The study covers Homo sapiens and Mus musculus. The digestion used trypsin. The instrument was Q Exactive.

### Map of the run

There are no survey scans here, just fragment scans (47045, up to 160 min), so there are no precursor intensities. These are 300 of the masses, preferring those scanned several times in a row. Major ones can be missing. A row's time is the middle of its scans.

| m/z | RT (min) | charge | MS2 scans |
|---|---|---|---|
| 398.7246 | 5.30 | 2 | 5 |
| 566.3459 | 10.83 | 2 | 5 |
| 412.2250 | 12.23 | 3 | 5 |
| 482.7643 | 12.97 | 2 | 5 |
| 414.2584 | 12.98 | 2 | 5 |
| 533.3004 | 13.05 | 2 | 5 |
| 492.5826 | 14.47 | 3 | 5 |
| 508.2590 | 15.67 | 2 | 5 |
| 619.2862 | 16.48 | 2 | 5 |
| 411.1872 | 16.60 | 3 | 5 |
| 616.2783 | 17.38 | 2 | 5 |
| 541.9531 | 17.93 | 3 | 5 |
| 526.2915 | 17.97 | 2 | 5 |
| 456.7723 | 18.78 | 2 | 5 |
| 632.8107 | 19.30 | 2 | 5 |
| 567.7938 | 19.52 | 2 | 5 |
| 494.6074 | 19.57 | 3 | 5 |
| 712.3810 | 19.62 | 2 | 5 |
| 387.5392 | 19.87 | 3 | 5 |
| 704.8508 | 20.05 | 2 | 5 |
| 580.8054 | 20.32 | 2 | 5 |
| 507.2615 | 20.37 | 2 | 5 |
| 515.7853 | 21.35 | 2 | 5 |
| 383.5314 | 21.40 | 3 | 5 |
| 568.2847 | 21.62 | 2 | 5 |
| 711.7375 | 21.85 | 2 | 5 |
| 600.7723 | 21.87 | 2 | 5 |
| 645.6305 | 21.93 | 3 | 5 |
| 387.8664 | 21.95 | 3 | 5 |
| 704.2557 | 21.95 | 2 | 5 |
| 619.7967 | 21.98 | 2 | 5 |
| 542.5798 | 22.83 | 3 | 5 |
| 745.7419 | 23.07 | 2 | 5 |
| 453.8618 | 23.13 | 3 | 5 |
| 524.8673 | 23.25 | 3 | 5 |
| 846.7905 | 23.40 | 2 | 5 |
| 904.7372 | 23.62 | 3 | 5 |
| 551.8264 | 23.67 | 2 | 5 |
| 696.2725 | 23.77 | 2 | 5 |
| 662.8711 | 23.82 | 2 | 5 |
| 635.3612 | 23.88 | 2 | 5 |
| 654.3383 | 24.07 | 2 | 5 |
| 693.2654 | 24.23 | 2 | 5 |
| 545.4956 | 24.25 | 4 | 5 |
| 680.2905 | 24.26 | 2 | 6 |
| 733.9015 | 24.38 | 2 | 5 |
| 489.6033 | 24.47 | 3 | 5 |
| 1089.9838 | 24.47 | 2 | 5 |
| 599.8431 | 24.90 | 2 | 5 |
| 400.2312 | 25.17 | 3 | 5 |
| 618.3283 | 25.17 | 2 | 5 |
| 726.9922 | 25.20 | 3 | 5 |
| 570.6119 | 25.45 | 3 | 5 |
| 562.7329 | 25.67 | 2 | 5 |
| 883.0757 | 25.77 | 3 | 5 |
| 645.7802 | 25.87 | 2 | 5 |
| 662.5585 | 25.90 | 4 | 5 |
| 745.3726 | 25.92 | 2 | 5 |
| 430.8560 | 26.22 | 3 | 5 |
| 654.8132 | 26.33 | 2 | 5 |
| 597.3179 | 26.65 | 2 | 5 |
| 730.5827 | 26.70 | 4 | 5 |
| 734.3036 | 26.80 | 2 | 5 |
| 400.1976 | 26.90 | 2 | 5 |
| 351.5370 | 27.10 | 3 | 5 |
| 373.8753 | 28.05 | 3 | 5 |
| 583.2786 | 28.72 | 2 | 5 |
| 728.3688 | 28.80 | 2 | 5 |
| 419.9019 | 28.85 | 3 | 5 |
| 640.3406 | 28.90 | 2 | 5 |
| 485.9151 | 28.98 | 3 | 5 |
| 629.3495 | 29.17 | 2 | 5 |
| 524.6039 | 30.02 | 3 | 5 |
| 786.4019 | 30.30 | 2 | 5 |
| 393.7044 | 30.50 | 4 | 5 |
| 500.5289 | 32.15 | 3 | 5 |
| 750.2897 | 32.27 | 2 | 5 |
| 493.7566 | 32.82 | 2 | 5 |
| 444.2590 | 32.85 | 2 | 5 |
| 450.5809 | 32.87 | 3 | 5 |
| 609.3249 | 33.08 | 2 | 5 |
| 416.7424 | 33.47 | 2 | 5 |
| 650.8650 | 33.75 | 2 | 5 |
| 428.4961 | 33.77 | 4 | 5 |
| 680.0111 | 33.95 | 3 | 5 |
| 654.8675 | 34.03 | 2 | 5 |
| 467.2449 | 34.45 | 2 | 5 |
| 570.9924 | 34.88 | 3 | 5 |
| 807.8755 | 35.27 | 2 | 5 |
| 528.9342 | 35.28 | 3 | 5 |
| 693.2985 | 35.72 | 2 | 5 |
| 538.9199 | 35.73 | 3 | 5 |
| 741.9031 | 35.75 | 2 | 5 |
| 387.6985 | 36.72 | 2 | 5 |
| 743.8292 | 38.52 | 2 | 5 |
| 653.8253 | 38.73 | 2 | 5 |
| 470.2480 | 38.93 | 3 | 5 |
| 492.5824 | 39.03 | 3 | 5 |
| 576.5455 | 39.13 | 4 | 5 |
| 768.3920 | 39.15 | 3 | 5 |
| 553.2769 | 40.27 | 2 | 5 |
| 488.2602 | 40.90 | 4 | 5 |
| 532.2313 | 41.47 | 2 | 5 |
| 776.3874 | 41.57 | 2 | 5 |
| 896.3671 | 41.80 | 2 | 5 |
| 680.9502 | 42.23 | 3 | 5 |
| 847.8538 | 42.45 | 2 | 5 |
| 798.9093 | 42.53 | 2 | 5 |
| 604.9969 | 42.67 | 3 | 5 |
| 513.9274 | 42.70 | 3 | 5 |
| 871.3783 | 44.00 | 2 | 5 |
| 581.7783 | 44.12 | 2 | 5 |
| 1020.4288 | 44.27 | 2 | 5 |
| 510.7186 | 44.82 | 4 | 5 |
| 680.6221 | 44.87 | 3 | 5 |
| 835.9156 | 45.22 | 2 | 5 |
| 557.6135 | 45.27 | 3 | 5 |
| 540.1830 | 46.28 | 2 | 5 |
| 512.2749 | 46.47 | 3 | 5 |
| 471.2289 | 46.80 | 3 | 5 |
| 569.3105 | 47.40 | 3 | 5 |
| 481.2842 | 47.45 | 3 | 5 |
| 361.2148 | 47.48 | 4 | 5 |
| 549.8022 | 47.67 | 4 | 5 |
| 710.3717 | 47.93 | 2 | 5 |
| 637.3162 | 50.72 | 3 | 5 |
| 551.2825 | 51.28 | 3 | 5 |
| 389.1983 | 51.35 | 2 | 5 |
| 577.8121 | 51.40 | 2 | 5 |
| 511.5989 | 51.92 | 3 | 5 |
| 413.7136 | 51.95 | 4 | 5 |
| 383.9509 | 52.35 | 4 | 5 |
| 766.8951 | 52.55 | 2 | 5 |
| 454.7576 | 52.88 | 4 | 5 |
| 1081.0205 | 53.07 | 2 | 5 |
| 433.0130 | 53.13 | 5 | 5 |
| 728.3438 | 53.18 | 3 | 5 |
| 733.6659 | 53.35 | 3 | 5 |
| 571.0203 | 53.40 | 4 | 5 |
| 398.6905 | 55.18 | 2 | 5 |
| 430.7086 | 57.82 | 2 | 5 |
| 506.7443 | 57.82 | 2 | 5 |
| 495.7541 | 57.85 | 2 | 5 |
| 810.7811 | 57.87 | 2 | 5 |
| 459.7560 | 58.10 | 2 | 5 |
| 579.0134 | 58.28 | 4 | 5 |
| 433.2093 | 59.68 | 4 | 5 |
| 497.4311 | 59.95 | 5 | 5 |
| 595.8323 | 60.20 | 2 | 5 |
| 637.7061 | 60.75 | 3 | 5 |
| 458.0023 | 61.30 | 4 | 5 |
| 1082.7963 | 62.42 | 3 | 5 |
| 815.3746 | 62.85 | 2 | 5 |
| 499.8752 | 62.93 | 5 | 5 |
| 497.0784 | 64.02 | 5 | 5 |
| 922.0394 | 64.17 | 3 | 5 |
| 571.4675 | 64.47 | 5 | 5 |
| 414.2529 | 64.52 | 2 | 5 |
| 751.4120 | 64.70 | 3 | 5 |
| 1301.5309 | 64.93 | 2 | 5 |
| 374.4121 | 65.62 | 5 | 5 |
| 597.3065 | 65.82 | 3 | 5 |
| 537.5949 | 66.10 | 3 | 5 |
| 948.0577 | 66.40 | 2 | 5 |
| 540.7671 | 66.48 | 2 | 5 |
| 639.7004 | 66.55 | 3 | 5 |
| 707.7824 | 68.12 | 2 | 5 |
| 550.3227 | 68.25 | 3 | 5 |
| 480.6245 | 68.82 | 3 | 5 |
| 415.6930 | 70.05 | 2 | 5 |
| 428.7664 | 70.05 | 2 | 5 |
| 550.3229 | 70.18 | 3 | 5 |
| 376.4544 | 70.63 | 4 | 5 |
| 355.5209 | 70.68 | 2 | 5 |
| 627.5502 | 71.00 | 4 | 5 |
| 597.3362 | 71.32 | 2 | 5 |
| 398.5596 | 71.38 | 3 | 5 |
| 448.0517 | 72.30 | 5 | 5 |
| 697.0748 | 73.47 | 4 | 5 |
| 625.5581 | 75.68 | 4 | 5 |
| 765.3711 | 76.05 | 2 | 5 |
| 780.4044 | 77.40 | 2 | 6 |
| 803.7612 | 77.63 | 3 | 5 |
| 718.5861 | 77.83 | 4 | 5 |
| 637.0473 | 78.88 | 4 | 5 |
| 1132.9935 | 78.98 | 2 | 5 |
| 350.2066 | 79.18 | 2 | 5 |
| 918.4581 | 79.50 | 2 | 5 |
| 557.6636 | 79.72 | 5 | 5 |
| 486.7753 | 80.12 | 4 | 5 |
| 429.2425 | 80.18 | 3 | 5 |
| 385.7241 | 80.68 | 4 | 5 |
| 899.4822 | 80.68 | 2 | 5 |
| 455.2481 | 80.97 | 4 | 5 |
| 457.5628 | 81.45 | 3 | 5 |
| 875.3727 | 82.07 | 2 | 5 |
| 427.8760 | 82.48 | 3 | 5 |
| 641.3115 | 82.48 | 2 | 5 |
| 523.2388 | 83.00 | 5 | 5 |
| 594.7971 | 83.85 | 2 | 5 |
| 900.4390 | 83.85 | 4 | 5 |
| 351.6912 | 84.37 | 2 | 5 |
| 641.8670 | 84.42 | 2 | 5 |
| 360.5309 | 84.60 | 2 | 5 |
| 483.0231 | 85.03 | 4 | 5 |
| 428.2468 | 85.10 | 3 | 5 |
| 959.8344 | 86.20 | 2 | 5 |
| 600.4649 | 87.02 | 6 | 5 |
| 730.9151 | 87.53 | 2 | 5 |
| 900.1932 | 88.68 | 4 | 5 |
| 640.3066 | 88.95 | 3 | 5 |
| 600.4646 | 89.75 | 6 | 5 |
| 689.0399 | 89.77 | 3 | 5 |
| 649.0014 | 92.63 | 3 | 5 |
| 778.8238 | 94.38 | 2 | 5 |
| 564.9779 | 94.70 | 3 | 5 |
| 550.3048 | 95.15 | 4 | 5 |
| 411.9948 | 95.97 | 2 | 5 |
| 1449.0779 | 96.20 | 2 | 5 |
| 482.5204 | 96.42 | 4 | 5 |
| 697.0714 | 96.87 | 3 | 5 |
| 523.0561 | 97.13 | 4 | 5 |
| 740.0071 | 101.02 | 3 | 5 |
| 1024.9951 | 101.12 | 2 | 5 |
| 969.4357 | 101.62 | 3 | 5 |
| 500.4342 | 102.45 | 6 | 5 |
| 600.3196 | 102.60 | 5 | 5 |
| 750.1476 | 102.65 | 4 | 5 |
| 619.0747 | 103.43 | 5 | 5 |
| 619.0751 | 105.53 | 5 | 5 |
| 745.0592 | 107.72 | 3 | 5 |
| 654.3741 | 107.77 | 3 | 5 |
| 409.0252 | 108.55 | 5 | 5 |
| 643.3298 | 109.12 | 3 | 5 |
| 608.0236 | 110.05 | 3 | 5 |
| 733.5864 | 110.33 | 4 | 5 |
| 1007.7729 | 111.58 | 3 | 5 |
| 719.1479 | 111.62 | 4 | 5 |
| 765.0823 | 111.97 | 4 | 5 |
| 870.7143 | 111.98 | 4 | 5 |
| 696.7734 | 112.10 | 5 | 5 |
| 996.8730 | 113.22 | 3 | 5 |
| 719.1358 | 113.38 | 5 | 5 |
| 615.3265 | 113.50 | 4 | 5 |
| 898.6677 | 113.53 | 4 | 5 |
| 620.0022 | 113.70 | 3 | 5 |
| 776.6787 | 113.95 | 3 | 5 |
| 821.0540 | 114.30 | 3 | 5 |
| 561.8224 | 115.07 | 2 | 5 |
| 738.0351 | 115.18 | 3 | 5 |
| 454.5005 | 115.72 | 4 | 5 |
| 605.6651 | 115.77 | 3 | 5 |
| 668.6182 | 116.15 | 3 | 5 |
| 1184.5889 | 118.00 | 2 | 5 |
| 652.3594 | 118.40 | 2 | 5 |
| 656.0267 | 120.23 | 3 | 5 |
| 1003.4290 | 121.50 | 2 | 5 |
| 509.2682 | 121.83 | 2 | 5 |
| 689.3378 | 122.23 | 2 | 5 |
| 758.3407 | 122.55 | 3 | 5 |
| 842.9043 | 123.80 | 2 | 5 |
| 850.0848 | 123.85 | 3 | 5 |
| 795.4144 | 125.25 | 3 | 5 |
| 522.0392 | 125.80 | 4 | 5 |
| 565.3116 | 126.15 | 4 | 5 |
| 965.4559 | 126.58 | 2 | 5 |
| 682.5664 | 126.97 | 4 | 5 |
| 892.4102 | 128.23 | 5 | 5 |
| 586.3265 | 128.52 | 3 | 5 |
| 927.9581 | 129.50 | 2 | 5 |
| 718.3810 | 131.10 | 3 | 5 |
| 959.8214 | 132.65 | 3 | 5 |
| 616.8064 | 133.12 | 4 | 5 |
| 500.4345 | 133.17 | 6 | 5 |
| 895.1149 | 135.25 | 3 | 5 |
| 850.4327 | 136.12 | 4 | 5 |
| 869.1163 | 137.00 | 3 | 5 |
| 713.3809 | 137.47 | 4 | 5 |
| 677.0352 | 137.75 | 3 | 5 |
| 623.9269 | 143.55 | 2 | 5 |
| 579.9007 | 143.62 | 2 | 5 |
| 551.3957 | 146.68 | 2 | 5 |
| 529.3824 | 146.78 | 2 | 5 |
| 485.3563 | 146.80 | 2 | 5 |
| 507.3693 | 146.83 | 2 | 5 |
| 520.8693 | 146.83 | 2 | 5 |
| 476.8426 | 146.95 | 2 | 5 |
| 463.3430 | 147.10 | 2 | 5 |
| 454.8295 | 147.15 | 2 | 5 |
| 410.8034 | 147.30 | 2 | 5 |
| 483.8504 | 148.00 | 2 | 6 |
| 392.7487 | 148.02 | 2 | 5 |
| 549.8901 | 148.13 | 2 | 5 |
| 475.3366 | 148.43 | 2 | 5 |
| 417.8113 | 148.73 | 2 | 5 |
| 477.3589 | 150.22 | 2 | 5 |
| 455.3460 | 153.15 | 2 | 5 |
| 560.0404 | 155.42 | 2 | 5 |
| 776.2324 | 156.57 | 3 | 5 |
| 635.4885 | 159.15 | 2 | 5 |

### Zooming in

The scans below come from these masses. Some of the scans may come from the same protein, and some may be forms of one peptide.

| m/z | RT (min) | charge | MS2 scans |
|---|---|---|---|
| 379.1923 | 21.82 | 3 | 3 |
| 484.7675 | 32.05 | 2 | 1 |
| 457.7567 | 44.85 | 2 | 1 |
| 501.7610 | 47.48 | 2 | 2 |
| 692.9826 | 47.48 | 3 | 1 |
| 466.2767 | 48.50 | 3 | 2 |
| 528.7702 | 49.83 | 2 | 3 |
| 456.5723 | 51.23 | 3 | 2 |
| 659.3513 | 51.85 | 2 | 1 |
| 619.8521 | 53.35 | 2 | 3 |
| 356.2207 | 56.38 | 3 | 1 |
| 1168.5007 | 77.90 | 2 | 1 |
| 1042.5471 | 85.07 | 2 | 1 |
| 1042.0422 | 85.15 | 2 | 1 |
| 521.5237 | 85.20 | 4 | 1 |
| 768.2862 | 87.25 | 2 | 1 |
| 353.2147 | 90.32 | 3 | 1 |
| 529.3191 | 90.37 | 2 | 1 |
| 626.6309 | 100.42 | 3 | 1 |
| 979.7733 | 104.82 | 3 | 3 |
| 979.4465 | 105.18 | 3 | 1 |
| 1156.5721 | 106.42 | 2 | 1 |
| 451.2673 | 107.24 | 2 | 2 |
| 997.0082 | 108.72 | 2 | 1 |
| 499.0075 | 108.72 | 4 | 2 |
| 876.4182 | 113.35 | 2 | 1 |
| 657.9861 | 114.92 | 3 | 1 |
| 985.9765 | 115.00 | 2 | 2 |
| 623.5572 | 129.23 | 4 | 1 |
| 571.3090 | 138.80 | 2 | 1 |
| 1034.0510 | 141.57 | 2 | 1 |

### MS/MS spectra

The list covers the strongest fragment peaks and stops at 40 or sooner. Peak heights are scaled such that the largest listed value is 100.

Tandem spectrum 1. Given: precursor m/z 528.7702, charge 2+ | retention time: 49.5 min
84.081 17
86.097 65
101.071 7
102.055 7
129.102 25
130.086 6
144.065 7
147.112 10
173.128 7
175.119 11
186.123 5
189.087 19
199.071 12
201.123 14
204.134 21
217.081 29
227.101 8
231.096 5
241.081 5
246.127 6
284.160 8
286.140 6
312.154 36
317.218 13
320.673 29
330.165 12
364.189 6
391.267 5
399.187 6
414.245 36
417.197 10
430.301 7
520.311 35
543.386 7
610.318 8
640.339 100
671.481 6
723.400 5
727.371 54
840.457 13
Matched peaks: 86.097 imm L/I; 102.055 imm E; 173.128 int. LS-CO; 175.119 y1+; 189.087 a2+; 199.071 b2-H2O+; 201.123 int. LS; 217.081 b2+; 227.101 int. PE; 312.154 b3-H2O+; 320.673 y6++; 330.165 b3+; 364.189 y7++; 399.187 b4-H2O+; 414.245 y4+; 417.197 b4+; 640.339 y6+; 727.371 y7+; 840.457 y8+
Peptide: DTLSPEPAAR (0.99)
From: Neuropeptide W (NPW, Q8N729)

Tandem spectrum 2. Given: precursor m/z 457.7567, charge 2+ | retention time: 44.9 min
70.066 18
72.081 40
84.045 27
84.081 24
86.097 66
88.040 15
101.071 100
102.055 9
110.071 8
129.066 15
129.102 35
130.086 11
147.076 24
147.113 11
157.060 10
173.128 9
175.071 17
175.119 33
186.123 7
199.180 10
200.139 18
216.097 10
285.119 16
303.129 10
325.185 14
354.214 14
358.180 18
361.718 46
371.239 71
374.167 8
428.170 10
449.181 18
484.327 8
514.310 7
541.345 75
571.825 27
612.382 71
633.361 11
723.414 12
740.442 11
Matched peaks: 70.066 imm P; 72.081 imm V; 84.045 imm Q-NH3; 86.097 imm L/I; 101.071 imm Q; 129.066 int. AG; 147.076 a2+; 157.060 b2-H2O+; 175.071 b2+; 175.119 y1+; 216.097 int. SQ; 285.119 b3-H2O+; 303.129 b3+; 354.214 y3-NH3+; 371.239 y3+; 374.167 b4+; 484.327 y4+; 541.345 y5+; 612.382 y6+; 723.414 y7-NH3+; 740.442 y7+
Peptide: SSQAGIPVR (0.99)
From: Neuropeptide W (NPW, Q8N729)

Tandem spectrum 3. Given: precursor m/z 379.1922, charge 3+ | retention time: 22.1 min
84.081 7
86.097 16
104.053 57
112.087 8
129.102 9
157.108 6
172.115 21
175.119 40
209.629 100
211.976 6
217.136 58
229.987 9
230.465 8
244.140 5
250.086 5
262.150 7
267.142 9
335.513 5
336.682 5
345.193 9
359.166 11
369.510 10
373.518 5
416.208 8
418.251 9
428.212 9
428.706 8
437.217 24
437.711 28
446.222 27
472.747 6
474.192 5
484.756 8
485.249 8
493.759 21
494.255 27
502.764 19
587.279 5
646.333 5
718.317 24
Matched peaks: 112.087 imm R-NH3; 157.108 y1-H2O+; 175.119 y1+; 244.140 y2-H2O+; 262.150 y2+; 267.142 y4++; 336.682 y5-NH3++; 345.193 y5++; 359.166 y3-H2O+; 373.518 precursor-NH3+++; 428.706 b7-H2O++; 437.711 b7++
Peptide: DFPSRRDSR (0.65)
From: CREB/ATF bZIP transcription factor (Crebzf, Q91ZR3, Mus musculus), if the peptide is right

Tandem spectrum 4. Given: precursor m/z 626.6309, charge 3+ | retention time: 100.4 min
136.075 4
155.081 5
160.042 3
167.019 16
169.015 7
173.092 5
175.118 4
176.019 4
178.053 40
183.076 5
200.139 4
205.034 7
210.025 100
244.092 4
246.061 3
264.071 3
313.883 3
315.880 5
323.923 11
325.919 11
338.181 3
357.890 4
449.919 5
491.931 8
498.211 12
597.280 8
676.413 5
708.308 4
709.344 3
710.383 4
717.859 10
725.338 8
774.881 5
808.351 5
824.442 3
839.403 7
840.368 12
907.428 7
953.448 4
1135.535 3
Matched peaks: 136.075 imm Y; 173.092 a2+; 175.118 y1+; 183.076 b2-H2O+; 338.181 y2+; 498.211 y3+; 597.280 y4+; 708.308 y5-NH3+; 709.344 y11-NH3++; 710.383 int. PREVLD; 717.859 y11++; 725.338 y5+; 774.881 y12++; 808.351 b7-H2O+; 839.403 y13++; 840.368 y6+; 907.428 b8-H2O+; 953.448 y7+; 1135.535 b10-H2O+
Peptide: EAENPREVLDQVC(cam)YR (0.99)
From: Splicing factor 3A subunit 1 (SF3A1, Q15459)

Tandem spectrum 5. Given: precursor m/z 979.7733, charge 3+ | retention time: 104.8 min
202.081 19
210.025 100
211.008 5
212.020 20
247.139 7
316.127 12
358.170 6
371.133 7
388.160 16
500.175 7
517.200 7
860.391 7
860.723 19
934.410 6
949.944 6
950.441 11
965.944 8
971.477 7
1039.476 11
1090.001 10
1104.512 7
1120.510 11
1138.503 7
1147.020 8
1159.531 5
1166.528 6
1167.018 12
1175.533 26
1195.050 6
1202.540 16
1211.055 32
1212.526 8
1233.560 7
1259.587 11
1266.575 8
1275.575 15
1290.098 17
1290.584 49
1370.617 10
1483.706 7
Matched peaks: nothing assigned
Peptide: no confident match

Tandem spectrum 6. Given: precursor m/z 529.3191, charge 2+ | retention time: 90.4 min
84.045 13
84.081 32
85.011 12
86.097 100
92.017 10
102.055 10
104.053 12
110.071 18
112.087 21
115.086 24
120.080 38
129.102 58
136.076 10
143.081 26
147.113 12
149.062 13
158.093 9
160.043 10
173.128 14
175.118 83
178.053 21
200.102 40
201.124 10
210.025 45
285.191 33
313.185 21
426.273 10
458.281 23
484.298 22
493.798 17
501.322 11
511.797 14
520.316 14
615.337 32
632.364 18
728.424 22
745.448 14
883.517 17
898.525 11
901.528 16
Matched peaks: 86.097 imm L/I; 104.053 imm M; 112.087 imm R-NH3; 115.086 a2+; 143.081 b2+; 158.093 y1-NH3+; 175.118 y1+; 200.102 b3+; 285.191 a4+; 313.185 b4+; 426.273 b5+; 458.281 y8++; 484.298 y4-NH3+; 493.798 y9++; 501.322 y4+; 520.316 precursor-H2O++; 615.337 y5-NH3+; 632.364 y5+; 728.424 y6-NH3+; 745.448 y6+; 883.517 b9+; 898.525 y8-NH3+
Peptide: AAGLLMGLRR (0.99)
From: Neuropeptide W (NPW, Q8N729)

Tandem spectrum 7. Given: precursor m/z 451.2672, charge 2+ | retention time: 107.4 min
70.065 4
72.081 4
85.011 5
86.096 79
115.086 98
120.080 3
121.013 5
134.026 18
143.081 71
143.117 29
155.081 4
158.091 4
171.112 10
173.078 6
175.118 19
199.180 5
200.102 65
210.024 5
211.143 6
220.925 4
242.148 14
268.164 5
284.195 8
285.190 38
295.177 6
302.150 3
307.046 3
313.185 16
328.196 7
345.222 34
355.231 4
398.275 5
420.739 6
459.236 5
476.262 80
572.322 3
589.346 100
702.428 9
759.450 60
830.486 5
Relative to scan 6, the neutral mass is about 156.10 Da lighter. Recurring here: scan 6's b2+, b3+, b4+ and y1+. Shifted by that mass: that scan's y4+ to 345.222 (y3+ here), y5+ to 476.262 (y4+ here), y6+ to 589.346 (y5+ here).
Matched peaks: 86.096 imm L/I; 115.086 a2+; 143.081 b2+; 143.117 int. GL-CO; 158.091 y1-NH3+; 171.112 int. GL; 175.118 y1+; 200.102 b3+; 242.148 int. AGL; 284.195 int. GLL; 285.190 a4+; 295.177 y5++; 302.150 int. LMG; 313.185 b4+; 328.196 y3-NH3+; 345.222 y3+; 355.231 int. AGLL; 459.236 y4-NH3+; 476.262 y4+; 572.322 y5-NH3+; 589.346 y5+; 702.428 y6+; 759.450 y7+; 830.486 y8+
Peptide: AAGLLMGLR (0.99)
From: Neuropeptide W (NPW, Q8N729)

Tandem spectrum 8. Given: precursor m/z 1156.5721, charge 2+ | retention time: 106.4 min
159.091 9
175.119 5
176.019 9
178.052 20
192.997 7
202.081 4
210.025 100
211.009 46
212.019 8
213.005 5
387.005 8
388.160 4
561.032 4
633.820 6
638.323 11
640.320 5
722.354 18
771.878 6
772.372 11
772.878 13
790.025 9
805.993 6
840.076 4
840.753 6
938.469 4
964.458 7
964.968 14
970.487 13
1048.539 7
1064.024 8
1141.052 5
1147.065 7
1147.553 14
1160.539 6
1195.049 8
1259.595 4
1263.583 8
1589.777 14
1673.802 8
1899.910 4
Matched peaks: 175.119 y1+; 638.323 b6+; 722.354 y7+; 1048.539 b10+; 1064.024 y20++; 1147.065 precursor-H2O++; 1147.553 precursor-NH3++; 1263.583 y12+; 1589.777 b15+; 1673.802 y16+; 1899.910 y18+
Peptide: SPRAPEPALEPESLDFSGAGQR selected as M+1 (0.90)
From: Neuropeptide W (NPW, Q8N729)

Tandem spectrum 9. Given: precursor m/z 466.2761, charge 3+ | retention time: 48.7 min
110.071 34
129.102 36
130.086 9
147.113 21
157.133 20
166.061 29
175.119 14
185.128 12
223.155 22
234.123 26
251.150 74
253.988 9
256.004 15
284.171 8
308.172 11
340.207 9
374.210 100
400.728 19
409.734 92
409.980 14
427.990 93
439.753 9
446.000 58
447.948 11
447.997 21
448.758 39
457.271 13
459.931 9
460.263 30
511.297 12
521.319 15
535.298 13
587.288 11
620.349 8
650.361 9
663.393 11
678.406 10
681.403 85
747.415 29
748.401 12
Matched peaks: 175.119 y1+; 439.753 b9-H2O++; 448.758 b9++; 459.931 precursor-NH3+++; 460.263 precursor-NH3+++ M+1; 587.288 b6+; 678.406 y6-NH3+
Peptide: RSSQAGIPVRAPR selected as M+2 (0.50)
From: Neuropeptide W (NPW, Q8N729), if the peptide is right

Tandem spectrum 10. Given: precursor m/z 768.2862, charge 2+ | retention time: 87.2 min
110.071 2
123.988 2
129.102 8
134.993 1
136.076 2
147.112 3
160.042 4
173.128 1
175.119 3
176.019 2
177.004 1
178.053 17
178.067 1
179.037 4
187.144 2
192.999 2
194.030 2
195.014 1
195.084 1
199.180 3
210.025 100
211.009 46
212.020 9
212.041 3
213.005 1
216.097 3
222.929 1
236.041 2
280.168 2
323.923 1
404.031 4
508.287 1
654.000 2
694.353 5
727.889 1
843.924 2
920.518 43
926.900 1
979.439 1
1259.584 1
Matched peaks: nothing assigned
Peptide: unassigned

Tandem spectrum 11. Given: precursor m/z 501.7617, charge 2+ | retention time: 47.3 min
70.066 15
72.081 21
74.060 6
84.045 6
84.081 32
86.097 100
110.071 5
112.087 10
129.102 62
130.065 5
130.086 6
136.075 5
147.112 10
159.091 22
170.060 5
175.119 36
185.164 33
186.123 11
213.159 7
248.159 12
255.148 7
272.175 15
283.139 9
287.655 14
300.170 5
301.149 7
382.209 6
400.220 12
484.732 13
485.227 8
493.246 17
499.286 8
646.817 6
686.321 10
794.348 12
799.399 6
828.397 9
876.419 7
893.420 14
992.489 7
Matched peaks: 84.045 imm E-H2O; 86.097 imm L/I; 112.087 imm R-NH3; 159.091 imm W; 175.119 y1+; 272.175 a2+; 287.655 y4++; 300.170 b2+; 493.246 precursor-NH3++; 686.321 y5-NH3+; 799.399 y6-NH3+; 828.397 b6+
Peptide: WLEQRDR (0.85)
From: Splicing factor 3A subunit 1 (SF3A1, Q15459)

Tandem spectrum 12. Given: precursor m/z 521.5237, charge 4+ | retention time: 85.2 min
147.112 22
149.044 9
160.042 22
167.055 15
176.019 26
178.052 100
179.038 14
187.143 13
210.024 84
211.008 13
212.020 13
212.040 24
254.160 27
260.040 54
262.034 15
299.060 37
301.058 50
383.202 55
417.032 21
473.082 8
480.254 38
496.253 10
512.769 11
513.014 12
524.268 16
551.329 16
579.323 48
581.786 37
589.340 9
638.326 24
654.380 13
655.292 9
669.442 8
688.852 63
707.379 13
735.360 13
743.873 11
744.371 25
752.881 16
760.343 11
Matched peaks: 147.112 y1+; 254.160 b2+; 383.202 b3+; 480.254 b4+; 524.268 y10++; 551.329 a5+; 579.323 b5+; 581.786 y11++; 638.326 y12++; 688.852 y13++; 707.379 b6+; 743.873 y14-H2O++; 744.371 y14-NH3++; 752.881 y14++
Peptide: RPEPVQTLDEARDGVSSVK (0.99)
From: WD repeat domain-containing protein 83 (WDR83, Q9BRX9)

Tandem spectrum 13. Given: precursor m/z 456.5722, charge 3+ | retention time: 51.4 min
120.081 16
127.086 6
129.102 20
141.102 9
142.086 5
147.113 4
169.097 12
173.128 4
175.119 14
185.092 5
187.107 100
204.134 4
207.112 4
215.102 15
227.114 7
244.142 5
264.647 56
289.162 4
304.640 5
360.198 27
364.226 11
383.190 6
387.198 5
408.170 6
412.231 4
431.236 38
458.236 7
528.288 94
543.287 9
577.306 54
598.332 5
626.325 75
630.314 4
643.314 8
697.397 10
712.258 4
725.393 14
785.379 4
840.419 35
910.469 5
Matched peaks: 141.102 int. PA-CO; 169.097 int. PA; 175.119 y1+; 187.107 a2+; 215.102 b2+; 244.142 int. SR; 264.647 y5++; 289.162 y2+; 360.198 y3+; 383.190 int. PAVD; 412.231 int. SRPA; 431.236 y4+; 458.236 b4+; 528.288 y5+; 577.306 y11++; 598.332 a6+; 626.325 b6+; 643.314 y6+; 697.397 a7+; 725.393 b7+; 840.419 b8+; 910.469 y9+
Peptide: DVSRPAVDPAANR (0.99)
From: Neuropeptide W (NPW, Q8N729)

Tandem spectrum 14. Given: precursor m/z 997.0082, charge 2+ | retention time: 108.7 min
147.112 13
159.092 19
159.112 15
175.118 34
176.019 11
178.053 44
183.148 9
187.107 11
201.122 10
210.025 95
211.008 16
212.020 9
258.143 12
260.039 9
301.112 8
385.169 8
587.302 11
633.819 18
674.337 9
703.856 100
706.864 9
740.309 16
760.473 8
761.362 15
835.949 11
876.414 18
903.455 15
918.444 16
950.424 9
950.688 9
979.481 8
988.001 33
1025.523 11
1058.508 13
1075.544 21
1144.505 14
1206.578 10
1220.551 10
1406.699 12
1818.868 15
Matched peaks: 175.118 y1+; 201.122 int. SL; 587.302 b5+; 674.337 b6+; 703.856 y11++; 761.362 y12++; 876.414 y14++; 918.444 b8+; 988.001 precursor-H2O++; 1058.508 y8-NH3+; 1075.544 y8+; 1206.578 y9+; 1406.699 y11+; 1818.868 b15+
Peptide: LKTEDSLMPEEEFLRR (0.90)
From: Splicing factor 3A subunit 1 (SF3A1, Q15459)

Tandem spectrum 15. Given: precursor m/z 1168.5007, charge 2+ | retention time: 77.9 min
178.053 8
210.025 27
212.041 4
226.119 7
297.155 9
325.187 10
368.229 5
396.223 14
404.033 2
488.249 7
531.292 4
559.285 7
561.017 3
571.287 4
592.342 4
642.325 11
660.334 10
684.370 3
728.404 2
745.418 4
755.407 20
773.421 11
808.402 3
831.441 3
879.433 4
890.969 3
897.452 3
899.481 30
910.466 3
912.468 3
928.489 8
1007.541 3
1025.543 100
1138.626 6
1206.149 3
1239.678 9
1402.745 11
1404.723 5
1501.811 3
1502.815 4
Matched peaks: nothing assigned
Peptide: unknown

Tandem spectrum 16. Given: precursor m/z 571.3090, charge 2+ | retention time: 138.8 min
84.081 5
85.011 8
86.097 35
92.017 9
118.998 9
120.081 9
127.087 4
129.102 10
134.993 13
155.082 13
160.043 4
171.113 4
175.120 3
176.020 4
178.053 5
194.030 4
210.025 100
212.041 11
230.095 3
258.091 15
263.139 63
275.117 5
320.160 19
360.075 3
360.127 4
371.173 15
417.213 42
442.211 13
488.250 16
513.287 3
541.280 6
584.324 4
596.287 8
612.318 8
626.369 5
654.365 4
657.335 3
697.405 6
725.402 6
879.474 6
Matched peaks: 86.097 imm L/I; 120.081 imm F; 127.087 int. PG-CO; 155.082 int. PG; 171.113 b2+; 230.095 int. PC(cam)-CO; 258.091 int. PC(cam); 263.139 y2+; 320.160 y3+; 371.173 int. LPC(cam); 417.213 y4+; 442.211 int. PC(cam)LA; 488.250 y5+; 513.287 a5+; 541.280 b5+; 596.287 int. PC(cam)LAPG; 626.369 a6+; 654.365 b6+; 697.405 a7+; 725.402 b7+; 879.474 b9+
Peptide: LGLPC(cam)LAPGPF (0.99)
From: Neuropeptide W (NPW, Q8N729)

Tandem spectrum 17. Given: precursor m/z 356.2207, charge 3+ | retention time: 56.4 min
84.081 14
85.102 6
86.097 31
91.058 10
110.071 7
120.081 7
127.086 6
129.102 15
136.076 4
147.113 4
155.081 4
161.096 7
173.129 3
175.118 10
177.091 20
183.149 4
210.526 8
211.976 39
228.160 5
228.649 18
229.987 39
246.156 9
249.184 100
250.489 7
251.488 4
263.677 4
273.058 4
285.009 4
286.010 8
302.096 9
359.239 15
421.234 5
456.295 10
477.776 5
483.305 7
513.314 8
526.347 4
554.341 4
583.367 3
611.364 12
Matched peaks: 86.097 imm L/I; 175.118 y1+; 228.649 y4++; 246.156 y2+; 359.239 y3+; 456.295 y4+; 483.305 b5+; 513.314 y5+; 526.347 a6+; 554.341 b6+; 583.367 a7+; 611.364 b7+
Peptide: ALRAAAGPLAR (0.99)
From: Neuropeptide W (NPW, Q8N729)

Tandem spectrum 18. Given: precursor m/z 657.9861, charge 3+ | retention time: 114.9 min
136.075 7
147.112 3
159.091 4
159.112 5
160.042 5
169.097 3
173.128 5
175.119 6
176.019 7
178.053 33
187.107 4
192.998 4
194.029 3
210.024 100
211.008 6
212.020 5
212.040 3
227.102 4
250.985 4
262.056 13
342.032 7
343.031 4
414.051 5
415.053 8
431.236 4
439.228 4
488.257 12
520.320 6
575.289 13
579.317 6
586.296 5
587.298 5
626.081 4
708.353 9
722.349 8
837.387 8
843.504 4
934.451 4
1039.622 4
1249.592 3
Matched peaks: 169.097 b2+; 175.119 y1+; 431.236 y4+; 488.257 y5+; 575.289 y6+; 579.317 b6+; 708.353 b7+; 837.387 y8+; 934.451 b9+; 1249.592 b12+
Peptide: APEPALEPESLDFSGAGQR selected as M+1 (0.99)
From: Neuropeptide W (NPW, Q8N729)

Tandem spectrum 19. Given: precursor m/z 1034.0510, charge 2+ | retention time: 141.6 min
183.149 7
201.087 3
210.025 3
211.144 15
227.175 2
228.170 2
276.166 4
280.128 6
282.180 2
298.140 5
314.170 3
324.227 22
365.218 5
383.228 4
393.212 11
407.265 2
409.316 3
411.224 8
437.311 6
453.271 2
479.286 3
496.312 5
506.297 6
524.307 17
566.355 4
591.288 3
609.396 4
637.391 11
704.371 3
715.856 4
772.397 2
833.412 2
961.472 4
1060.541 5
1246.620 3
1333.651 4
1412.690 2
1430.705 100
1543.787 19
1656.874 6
Matched peaks: 183.149 int. PL-CO; 201.087 b2+; 211.144 int. PL; 227.175 int. LL; 276.166 y2+; 280.128 b3-H2O+; 282.180 int. APL; 298.140 b3+; 324.227 int. PLL; 383.228 a4+; 393.212 b4-H2O+; 411.224 b4+; 437.311 int. PLLL; 496.312 a5+; 506.297 b5-H2O+; 524.307 b5+; 591.288 y4+; 609.396 a6+; 637.391 b6+; 704.371 y5+; 715.856 y11++; 772.397 y12++; 833.412 y6+; 961.472 y7+; 1060.541 y8+; 1246.620 y9+; 1333.651 y10+; 1412.690 y11-H2O+; 1430.705 y11+; 1543.787 y12+; 1656.874 y13+
Peptide: EAPLLLPSWVQELWETR (0.99)
From: Neuropeptide W (NPW, Q8N729)

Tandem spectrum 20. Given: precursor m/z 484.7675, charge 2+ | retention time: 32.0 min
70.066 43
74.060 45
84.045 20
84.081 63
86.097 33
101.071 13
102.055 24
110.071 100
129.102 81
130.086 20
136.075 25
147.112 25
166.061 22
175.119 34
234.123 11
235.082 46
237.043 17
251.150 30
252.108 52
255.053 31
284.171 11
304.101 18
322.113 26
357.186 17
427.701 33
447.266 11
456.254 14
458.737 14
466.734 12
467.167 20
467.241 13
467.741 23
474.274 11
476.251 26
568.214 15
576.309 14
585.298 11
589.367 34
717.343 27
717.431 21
Matched peaks: 74.060 imm T; 84.045 imm Q-NH3; 86.097 imm L/I; 101.071 imm Q; 110.071 imm H; 175.119 y1+; 235.082 b2-NH3+; 252.108 b2+; 476.251 precursor-NH3++; 589.367 y5+; 717.431 y6+
Peptide: HNQTLSLR (0.90)
From: Alpha-2,8-sialyltransferase 8B (ST8SIA2, Q92186)

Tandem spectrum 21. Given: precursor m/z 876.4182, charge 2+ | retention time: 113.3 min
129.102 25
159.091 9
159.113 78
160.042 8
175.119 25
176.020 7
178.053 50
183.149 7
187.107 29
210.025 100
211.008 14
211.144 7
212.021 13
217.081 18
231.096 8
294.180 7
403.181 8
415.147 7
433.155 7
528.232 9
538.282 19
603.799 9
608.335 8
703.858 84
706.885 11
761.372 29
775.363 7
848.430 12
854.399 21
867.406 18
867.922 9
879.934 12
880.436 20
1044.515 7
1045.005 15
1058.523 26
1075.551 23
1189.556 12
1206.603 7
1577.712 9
Compared with scan 14, this peptide measures about 241.18 Da lighter. Recurring here: scan 14's y1+, y8+, y9+, y11++ and y12++. Moved by the same mass: scan 14's b6+ to 433.155 (b4+ here), b15+ to 1577.712 (b13+ here).
Matched peaks: 175.119 y1+; 231.096 b2+; 415.147 b4-H2O+; 433.155 b4+; 528.232 b5-H2O+; 538.282 y8++; 603.799 y9++; 703.858 y11++; 761.372 y12++; 867.406 precursor-H2O++; 1058.523 y8-NH3+; 1075.551 y8+; 1189.556 y9-NH3+; 1206.603 y9+; 1577.712 b13+
Peptide: TEDSLMPEEEFLRR (0.90)
From: Splicing factor 3A subunit 1 (SF3A1, Q15459)

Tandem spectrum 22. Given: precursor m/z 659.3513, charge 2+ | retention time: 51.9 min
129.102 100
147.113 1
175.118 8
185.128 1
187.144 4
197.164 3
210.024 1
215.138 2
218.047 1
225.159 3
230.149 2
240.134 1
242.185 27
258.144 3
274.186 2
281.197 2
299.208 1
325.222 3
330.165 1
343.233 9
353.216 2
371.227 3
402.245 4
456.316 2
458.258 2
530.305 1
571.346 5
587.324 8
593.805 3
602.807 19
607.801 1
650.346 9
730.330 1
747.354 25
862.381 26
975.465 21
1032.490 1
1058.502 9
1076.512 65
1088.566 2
Matched peaks: 175.118 y1+; 187.144 int. TL-CO; 215.138 int. TL; 225.159 b2-NH3+; 230.149 int. KT; 242.185 b2+; 274.186 y2+; 325.222 b3-H2O+; 330.165 int. TLD; 343.233 b3+; 402.245 y4+; 456.316 b4+; 458.258 int. KTLD; 530.305 y5+; 571.346 b5+; 587.324 y6+; 593.805 y11-H2O++; 602.807 y11++; 650.346 precursor-H2O++; 730.330 y7-NH3+; 747.354 y7+; 862.381 y8+; 975.465 y9+; 1058.502 y10-H2O+; 1076.512 y10+
Peptide: LKTLDC(cam)GQGAVR (0.99)
From: WD repeat domain-containing protein 83 (WDR83, Q9BRX9)

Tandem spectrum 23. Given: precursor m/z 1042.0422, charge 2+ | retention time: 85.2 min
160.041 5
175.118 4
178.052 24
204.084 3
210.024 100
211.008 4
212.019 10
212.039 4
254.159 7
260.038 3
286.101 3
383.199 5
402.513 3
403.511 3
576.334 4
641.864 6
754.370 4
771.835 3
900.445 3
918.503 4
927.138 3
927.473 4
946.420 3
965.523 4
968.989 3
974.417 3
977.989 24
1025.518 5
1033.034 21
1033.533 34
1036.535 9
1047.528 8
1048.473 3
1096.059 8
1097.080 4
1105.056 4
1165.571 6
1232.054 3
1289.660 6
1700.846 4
Matched peaks: 254.159 b2+; 383.199 b3+; 576.334 y6+; 754.370 b13++; 918.503 y9+; 968.989 b18++; 1033.034 precursor-H2O++; 1033.533 precursor-NH3++; 1036.535 b9+; 1047.528 y10+; 1165.571 b10+; 1700.846 y16+
Peptide: RPEPVQTLDEARDGVSSVK (0.90)
From: WD repeat domain-containing protein 83 (WDR83, Q9BRX9)

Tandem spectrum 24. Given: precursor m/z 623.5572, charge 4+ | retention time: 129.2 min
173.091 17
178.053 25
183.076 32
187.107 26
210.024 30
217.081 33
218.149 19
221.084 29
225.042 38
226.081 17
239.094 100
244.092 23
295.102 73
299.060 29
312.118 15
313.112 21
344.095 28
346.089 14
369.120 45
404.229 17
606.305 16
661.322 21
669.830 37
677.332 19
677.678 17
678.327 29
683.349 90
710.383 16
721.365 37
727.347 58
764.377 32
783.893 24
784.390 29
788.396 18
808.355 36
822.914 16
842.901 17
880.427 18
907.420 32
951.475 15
Matched peaks: 173.091 a2+; 183.076 b2-H2O+; 218.149 y2+; 312.118 b3-H2O+; 404.229 y3+; 661.322 y10-NH3++; 669.830 y10++; 683.349 y16+++; 710.383 int. PREVLD; 721.365 y17+++; 727.347 y11++; 764.377 y18+++; 783.893 y12++; 784.390 y12++ M+1; 808.355 b7-H2O+; 907.420 b8-H2O+
Peptide: EAENPREVLDQVC(cam)YRVEWAK (0.90)
From: Splicing factor 3A subunit 1 (SF3A1, Q15459)

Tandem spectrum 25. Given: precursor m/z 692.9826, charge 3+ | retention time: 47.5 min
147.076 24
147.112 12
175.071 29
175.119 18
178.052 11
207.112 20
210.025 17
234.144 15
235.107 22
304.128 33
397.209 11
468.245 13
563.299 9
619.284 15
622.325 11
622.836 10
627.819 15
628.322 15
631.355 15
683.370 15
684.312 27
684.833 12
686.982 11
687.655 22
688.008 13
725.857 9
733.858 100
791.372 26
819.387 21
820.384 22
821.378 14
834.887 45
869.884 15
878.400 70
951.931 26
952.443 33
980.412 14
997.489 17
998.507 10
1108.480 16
Matched peaks: 147.076 a2+; 147.112 y1+; 175.071 b2+; 207.112 int. SF-CO; 234.144 y2+; 235.107 int. SF; 304.128 b3-H2O+; 397.209 y3+; 468.245 y4+; 563.299 y10++; 627.819 y11++; 628.322 y11++ M+1; 683.370 y6+; 686.982 precursor-H2O+++; 733.858 y13++; 791.372 y14++; 834.887 y15++; 869.884 y16-NH3++; 878.400 y16++; 951.931 y17++; 997.489 y9+
Peptide: SSFSSDPDEKAQDSKAYSK (0.99)
From: Proliferation marker protein Ki-67 (MKI67, P46013)

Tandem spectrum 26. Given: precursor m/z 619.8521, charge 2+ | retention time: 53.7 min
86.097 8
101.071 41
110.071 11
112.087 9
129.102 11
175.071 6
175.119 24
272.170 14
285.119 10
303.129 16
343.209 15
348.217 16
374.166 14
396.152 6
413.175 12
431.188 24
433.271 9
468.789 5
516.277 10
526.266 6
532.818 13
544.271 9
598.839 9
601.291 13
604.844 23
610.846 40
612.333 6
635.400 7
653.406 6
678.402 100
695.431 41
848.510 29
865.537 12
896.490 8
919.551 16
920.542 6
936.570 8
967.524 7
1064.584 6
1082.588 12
Against scan 2, the neutral mass is about 324.19 Da heavier. Recurring here: that scan's b2+, b3+, b4+ and y1+. Shifted by that mass: that scan's y3+ to 695.431 (y6+ here), y5+ to 865.537 (y8+ here), y6+ to 936.570 (y9+ here).
Matched peaks: 86.097 imm L/I; 101.071 imm Q; 112.087 imm R-NH3; 175.071 b2+; 175.119 y1+; 272.170 y2+; 285.119 b3-H2O+; 303.129 b3+; 343.209 y3+; 348.217 y6++; 374.166 b4+; 413.175 b5-H2O+; 431.188 b5+; 433.271 y8++; 468.789 y9++; 516.277 a6+; 526.266 b6-H2O+; 532.818 y10++; 544.271 b6+; 610.846 precursor-H2O++; 678.402 y6-NH3+; 695.431 y6+; 848.510 y8-NH3+; 865.537 y8+; 896.490 b9+; 919.551 y9-NH3+; 936.570 y9+; 967.524 b10+; 1064.584 b11+
Peptide: SSQAGIPVRAPR (0.99)
From: Neuropeptide W (NPW, Q8N729)

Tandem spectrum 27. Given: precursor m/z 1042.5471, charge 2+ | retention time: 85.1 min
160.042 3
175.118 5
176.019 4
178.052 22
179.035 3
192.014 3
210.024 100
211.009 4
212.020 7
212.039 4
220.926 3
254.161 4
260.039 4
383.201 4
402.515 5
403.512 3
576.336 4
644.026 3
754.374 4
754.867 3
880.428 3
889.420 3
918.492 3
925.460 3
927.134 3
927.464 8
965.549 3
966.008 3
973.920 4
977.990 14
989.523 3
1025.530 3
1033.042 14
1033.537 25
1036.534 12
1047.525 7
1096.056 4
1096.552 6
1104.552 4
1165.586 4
Matched peaks: 254.161 b2+; 383.201 b3+; 576.336 y6+; 754.374 b13++; 918.492 y9+; 1033.042 precursor-H2O++; 1033.537 precursor-NH3++; 1036.534 b9+; 1047.525 y10+; 1165.586 b10+
Peptide: RPEPVQTLDEARDGVSSVK selected as M+1 (0.75)
From: WD repeat domain-containing protein 83 (WDR83, Q9BRX9), if the peptide is right

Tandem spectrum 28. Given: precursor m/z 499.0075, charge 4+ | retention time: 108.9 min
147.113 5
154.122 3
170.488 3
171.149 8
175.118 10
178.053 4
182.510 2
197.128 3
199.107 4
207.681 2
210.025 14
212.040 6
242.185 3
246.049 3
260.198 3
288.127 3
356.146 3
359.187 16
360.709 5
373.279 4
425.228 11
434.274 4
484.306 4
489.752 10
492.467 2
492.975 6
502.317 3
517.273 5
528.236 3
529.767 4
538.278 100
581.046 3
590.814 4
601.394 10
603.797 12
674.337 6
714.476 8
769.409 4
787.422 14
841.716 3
Compared with scan 21, the neutral mass is about 241.18 Da heavier. Shared peaks include that scan's y1+, y8++ and y9++. Moved by the same mass: that scan's b4+ to 674.337 (b6+ here).
Matched peaks: 175.118 y1+; 242.185 b2+; 356.146 int. PEE; 359.187 y8+++; 360.709 y5++; 425.228 y6++; 489.752 y7++; 529.767 y8-NH3++; 538.278 y8++; 603.797 y9++; 674.337 b6+; 769.409 b7-H2O+; 787.422 b7+
Peptide: LKTEDSLMPEEEFLRR (0.99)
From: Splicing factor 3A subunit 1 (SF3A1, Q15459)

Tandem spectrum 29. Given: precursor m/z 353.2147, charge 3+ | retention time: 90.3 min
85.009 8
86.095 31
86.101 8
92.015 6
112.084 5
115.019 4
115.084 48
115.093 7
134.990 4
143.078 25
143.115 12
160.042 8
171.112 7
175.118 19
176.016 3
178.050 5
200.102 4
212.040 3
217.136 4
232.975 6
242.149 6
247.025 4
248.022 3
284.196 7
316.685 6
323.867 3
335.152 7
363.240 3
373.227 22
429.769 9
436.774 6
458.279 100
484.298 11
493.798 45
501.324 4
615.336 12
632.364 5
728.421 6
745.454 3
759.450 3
The same neutral mass as scan 6, at another charge and at about the same time. The peaks in common include scan 6's b3+, y1+, y4+, y5+, y6+, y8++ and y9++.
Matched peaks: 86.095 imm L/I; 171.112 int. GL; 175.118 y1+; 200.102 b3+; 242.149 int. AGL; 284.196 int. GLL; 316.685 y5++; 373.227 y6++; 429.769 y7++; 458.279 y8++; 484.298 y4-NH3+; 493.798 y9++; 501.324 y4+; 615.336 y5-NH3+; 632.364 y5+; 728.421 y6-NH3+; 745.454 y6+
Peptide: AAGLLMGLRR (0.99)
From: Neuropeptide W (NPW, Q8N729)

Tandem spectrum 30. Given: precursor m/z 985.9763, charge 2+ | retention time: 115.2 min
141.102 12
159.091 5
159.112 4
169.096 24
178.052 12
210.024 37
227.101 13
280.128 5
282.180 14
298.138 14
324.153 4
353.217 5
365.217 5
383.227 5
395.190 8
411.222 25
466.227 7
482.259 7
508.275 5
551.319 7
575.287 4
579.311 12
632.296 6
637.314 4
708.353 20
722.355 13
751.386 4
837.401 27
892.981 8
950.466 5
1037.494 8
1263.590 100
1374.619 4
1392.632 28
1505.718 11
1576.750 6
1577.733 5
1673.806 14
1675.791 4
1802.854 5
Matched peaks: 141.102 a2+; 169.096 b2+; 227.101 int. PE; 280.128 b3-H2O+; 282.180 int. PAL; 298.138 b3+; 324.153 int. PEP; 395.190 b4+; 411.222 int. EPAL; 466.227 b5+; 508.275 int. PEPAL; 551.319 a6+; 575.287 y6+; 579.311 b6+; 632.296 y12++; 637.314 int. PEPALE; 708.353 b7+; 722.355 y7+; 950.466 y9+; 1037.494 y10+; 1263.590 y12+; 1374.619 y13-H2O+; 1392.632 y13+; 1505.718 y14+; 1576.750 y15+; 1673.806 y16+; 1802.854 y17+
Peptide: APEPALEPESLDFSGAGQR (0.99)
From: Neuropeptide W (NPW, Q8N729)

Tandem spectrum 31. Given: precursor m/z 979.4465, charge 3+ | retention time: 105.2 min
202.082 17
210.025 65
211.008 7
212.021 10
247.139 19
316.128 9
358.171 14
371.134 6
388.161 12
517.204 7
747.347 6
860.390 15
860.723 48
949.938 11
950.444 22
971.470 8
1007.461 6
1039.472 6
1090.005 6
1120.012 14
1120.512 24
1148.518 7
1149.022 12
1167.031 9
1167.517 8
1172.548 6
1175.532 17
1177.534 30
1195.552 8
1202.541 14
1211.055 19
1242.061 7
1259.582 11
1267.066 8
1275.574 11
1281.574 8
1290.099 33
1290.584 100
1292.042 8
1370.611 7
Matched peaks: 358.171 b4+; 949.938 y17++; 950.444 y17++ M+1; 1007.461 y18++; 1120.012 y21++; 1120.512 y21++ M+1; 1148.518 y22++; 1149.022 y22++ M+1; 1167.517 b13-H2O+; 1281.574 b26++; 1290.099 y25++; 1370.611 b15+
Peptide: TAGQPEGGPGADFGQSC(cam)FPAEAGRDTLSR (0.90)
From: Ubiquitin carboxyl-terminal hydrolase 10 (USP10, Q14694)

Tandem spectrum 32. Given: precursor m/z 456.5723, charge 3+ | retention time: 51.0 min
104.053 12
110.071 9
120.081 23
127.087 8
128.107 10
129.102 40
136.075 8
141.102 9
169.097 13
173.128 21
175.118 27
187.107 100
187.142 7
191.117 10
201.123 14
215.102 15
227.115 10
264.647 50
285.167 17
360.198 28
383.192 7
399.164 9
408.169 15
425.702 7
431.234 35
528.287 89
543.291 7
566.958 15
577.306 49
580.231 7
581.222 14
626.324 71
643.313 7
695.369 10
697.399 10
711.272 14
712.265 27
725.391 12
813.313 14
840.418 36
The same precursor as scan 13 and at about the same time. The peaks in common include scan 13's b8+, y1+, y3+, y4+, y5+, y5++, y6+ and y11++.
Matched peaks: 141.102 int. PA-CO; 169.097 int. PA; 175.118 y1+; 187.107 a2+; 215.102 b2+; 264.647 y5++; 360.198 y3+; 383.192 int. PAVD; 431.234 y4+; 528.287 y5+; 577.306 y11++; 626.324 b6+; 643.313 y6+; 697.399 a7+; 725.391 b7+; 840.418 b8+
Peptide: DVSRPAVDPAANR (0.99)
From: Neuropeptide W (NPW, Q8N729)

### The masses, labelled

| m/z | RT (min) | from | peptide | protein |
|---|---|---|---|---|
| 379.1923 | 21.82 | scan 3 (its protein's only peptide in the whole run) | DFPSRRDSR (uncertain) | Crebzf, if the peptide is right (rests on one peptide) |
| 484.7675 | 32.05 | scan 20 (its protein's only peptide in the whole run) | HNQTLSLR | ST8SIA2 (rests on one peptide) |
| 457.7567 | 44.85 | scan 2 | SSQAGIPVR | NPW |
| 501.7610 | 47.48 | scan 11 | WLEQRDR | SF3A1 |
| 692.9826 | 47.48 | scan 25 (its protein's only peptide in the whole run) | SSFSSDPDEKAQDSKAYSK | MKI67 (rests on one peptide) |
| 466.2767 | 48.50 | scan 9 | RSSQAGIPVRAPR selected as M+2 (uncertain) | NPW, if the peptide is right |
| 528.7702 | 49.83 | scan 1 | DTLSPEPAAR | NPW |
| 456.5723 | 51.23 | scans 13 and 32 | DVSRPAVDPAANR | NPW |
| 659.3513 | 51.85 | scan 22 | LKTLDC(cam)GQGAVR | WDR83 |
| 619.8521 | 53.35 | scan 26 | SSQAGIPVRAPR | NPW |
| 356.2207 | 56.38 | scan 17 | ALRAAAGPLAR | NPW |
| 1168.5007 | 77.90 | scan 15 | not assigned | - |
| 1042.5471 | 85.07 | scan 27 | RPEPVQTLDEARDGVSSVK selected as M+1 (uncertain) | WDR83, if the peptide is right |
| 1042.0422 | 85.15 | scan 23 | RPEPVQTLDEARDGVSSVK | WDR83 |
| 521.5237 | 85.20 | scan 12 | RPEPVQTLDEARDGVSSVK | WDR83 |
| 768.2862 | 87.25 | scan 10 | not assigned | - |
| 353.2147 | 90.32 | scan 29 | AAGLLMGLRR | NPW |
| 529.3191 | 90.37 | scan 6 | AAGLLMGLRR | NPW |
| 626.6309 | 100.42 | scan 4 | EAENPREVLDQVC(cam)YR | SF3A1 |
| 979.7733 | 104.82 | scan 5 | not assigned | - |
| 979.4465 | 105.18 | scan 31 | TAGQPEGGPGADFGQSC(cam)FPAEAGRDTLSR | USP10 |
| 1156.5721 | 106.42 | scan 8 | SPRAPEPALEPESLDFSGAGQR selected as M+1 | NPW |
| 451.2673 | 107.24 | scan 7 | AAGLLMGLR | NPW |
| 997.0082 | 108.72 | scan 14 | LKTEDSLMPEEEFLRR | SF3A1 |
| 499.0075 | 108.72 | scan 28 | LKTEDSLMPEEEFLRR | SF3A1 |
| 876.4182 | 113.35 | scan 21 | TEDSLMPEEEFLRR | SF3A1 |
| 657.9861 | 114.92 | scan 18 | APEPALEPESLDFSGAGQR selected as M+1 | NPW |
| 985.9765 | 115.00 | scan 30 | APEPALEPESLDFSGAGQR | NPW |
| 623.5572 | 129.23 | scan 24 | EAENPREVLDQVC(cam)YRVEWAK | SF3A1 |
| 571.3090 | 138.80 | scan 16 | LGLPC(cam)LAPGPF | NPW |
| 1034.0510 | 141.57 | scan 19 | EAPLLLPSWVQELWETR | NPW |

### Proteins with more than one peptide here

- Scans 1, 2, 6, 7, 8, 13, 16, 17, 18, 19, 26, 29, 30 and 32: 11 peptides of Neuropeptide W (NPW, Q8N729). These scans cover residues 48-57, 65-102, 105-138 and 142-165 of its 165 residues. Scan 9 may belong here too.
- Scans 4, 11, 14, 21, 24 and 28: 5 peptides of Splicing factor 3A subunit 1 (SF3A1, Q15459). These scans cover residues 232-251, 438-444 and 685-700 of its 793 residues.
- Scans 12, 22 and 23: 2 peptides of WD repeat domain-containing protein 83 (WDR83, Q9BRX9). These scans cover residues 18-29 and 142-160 of its 315 residues. Scan 27 may belong here too.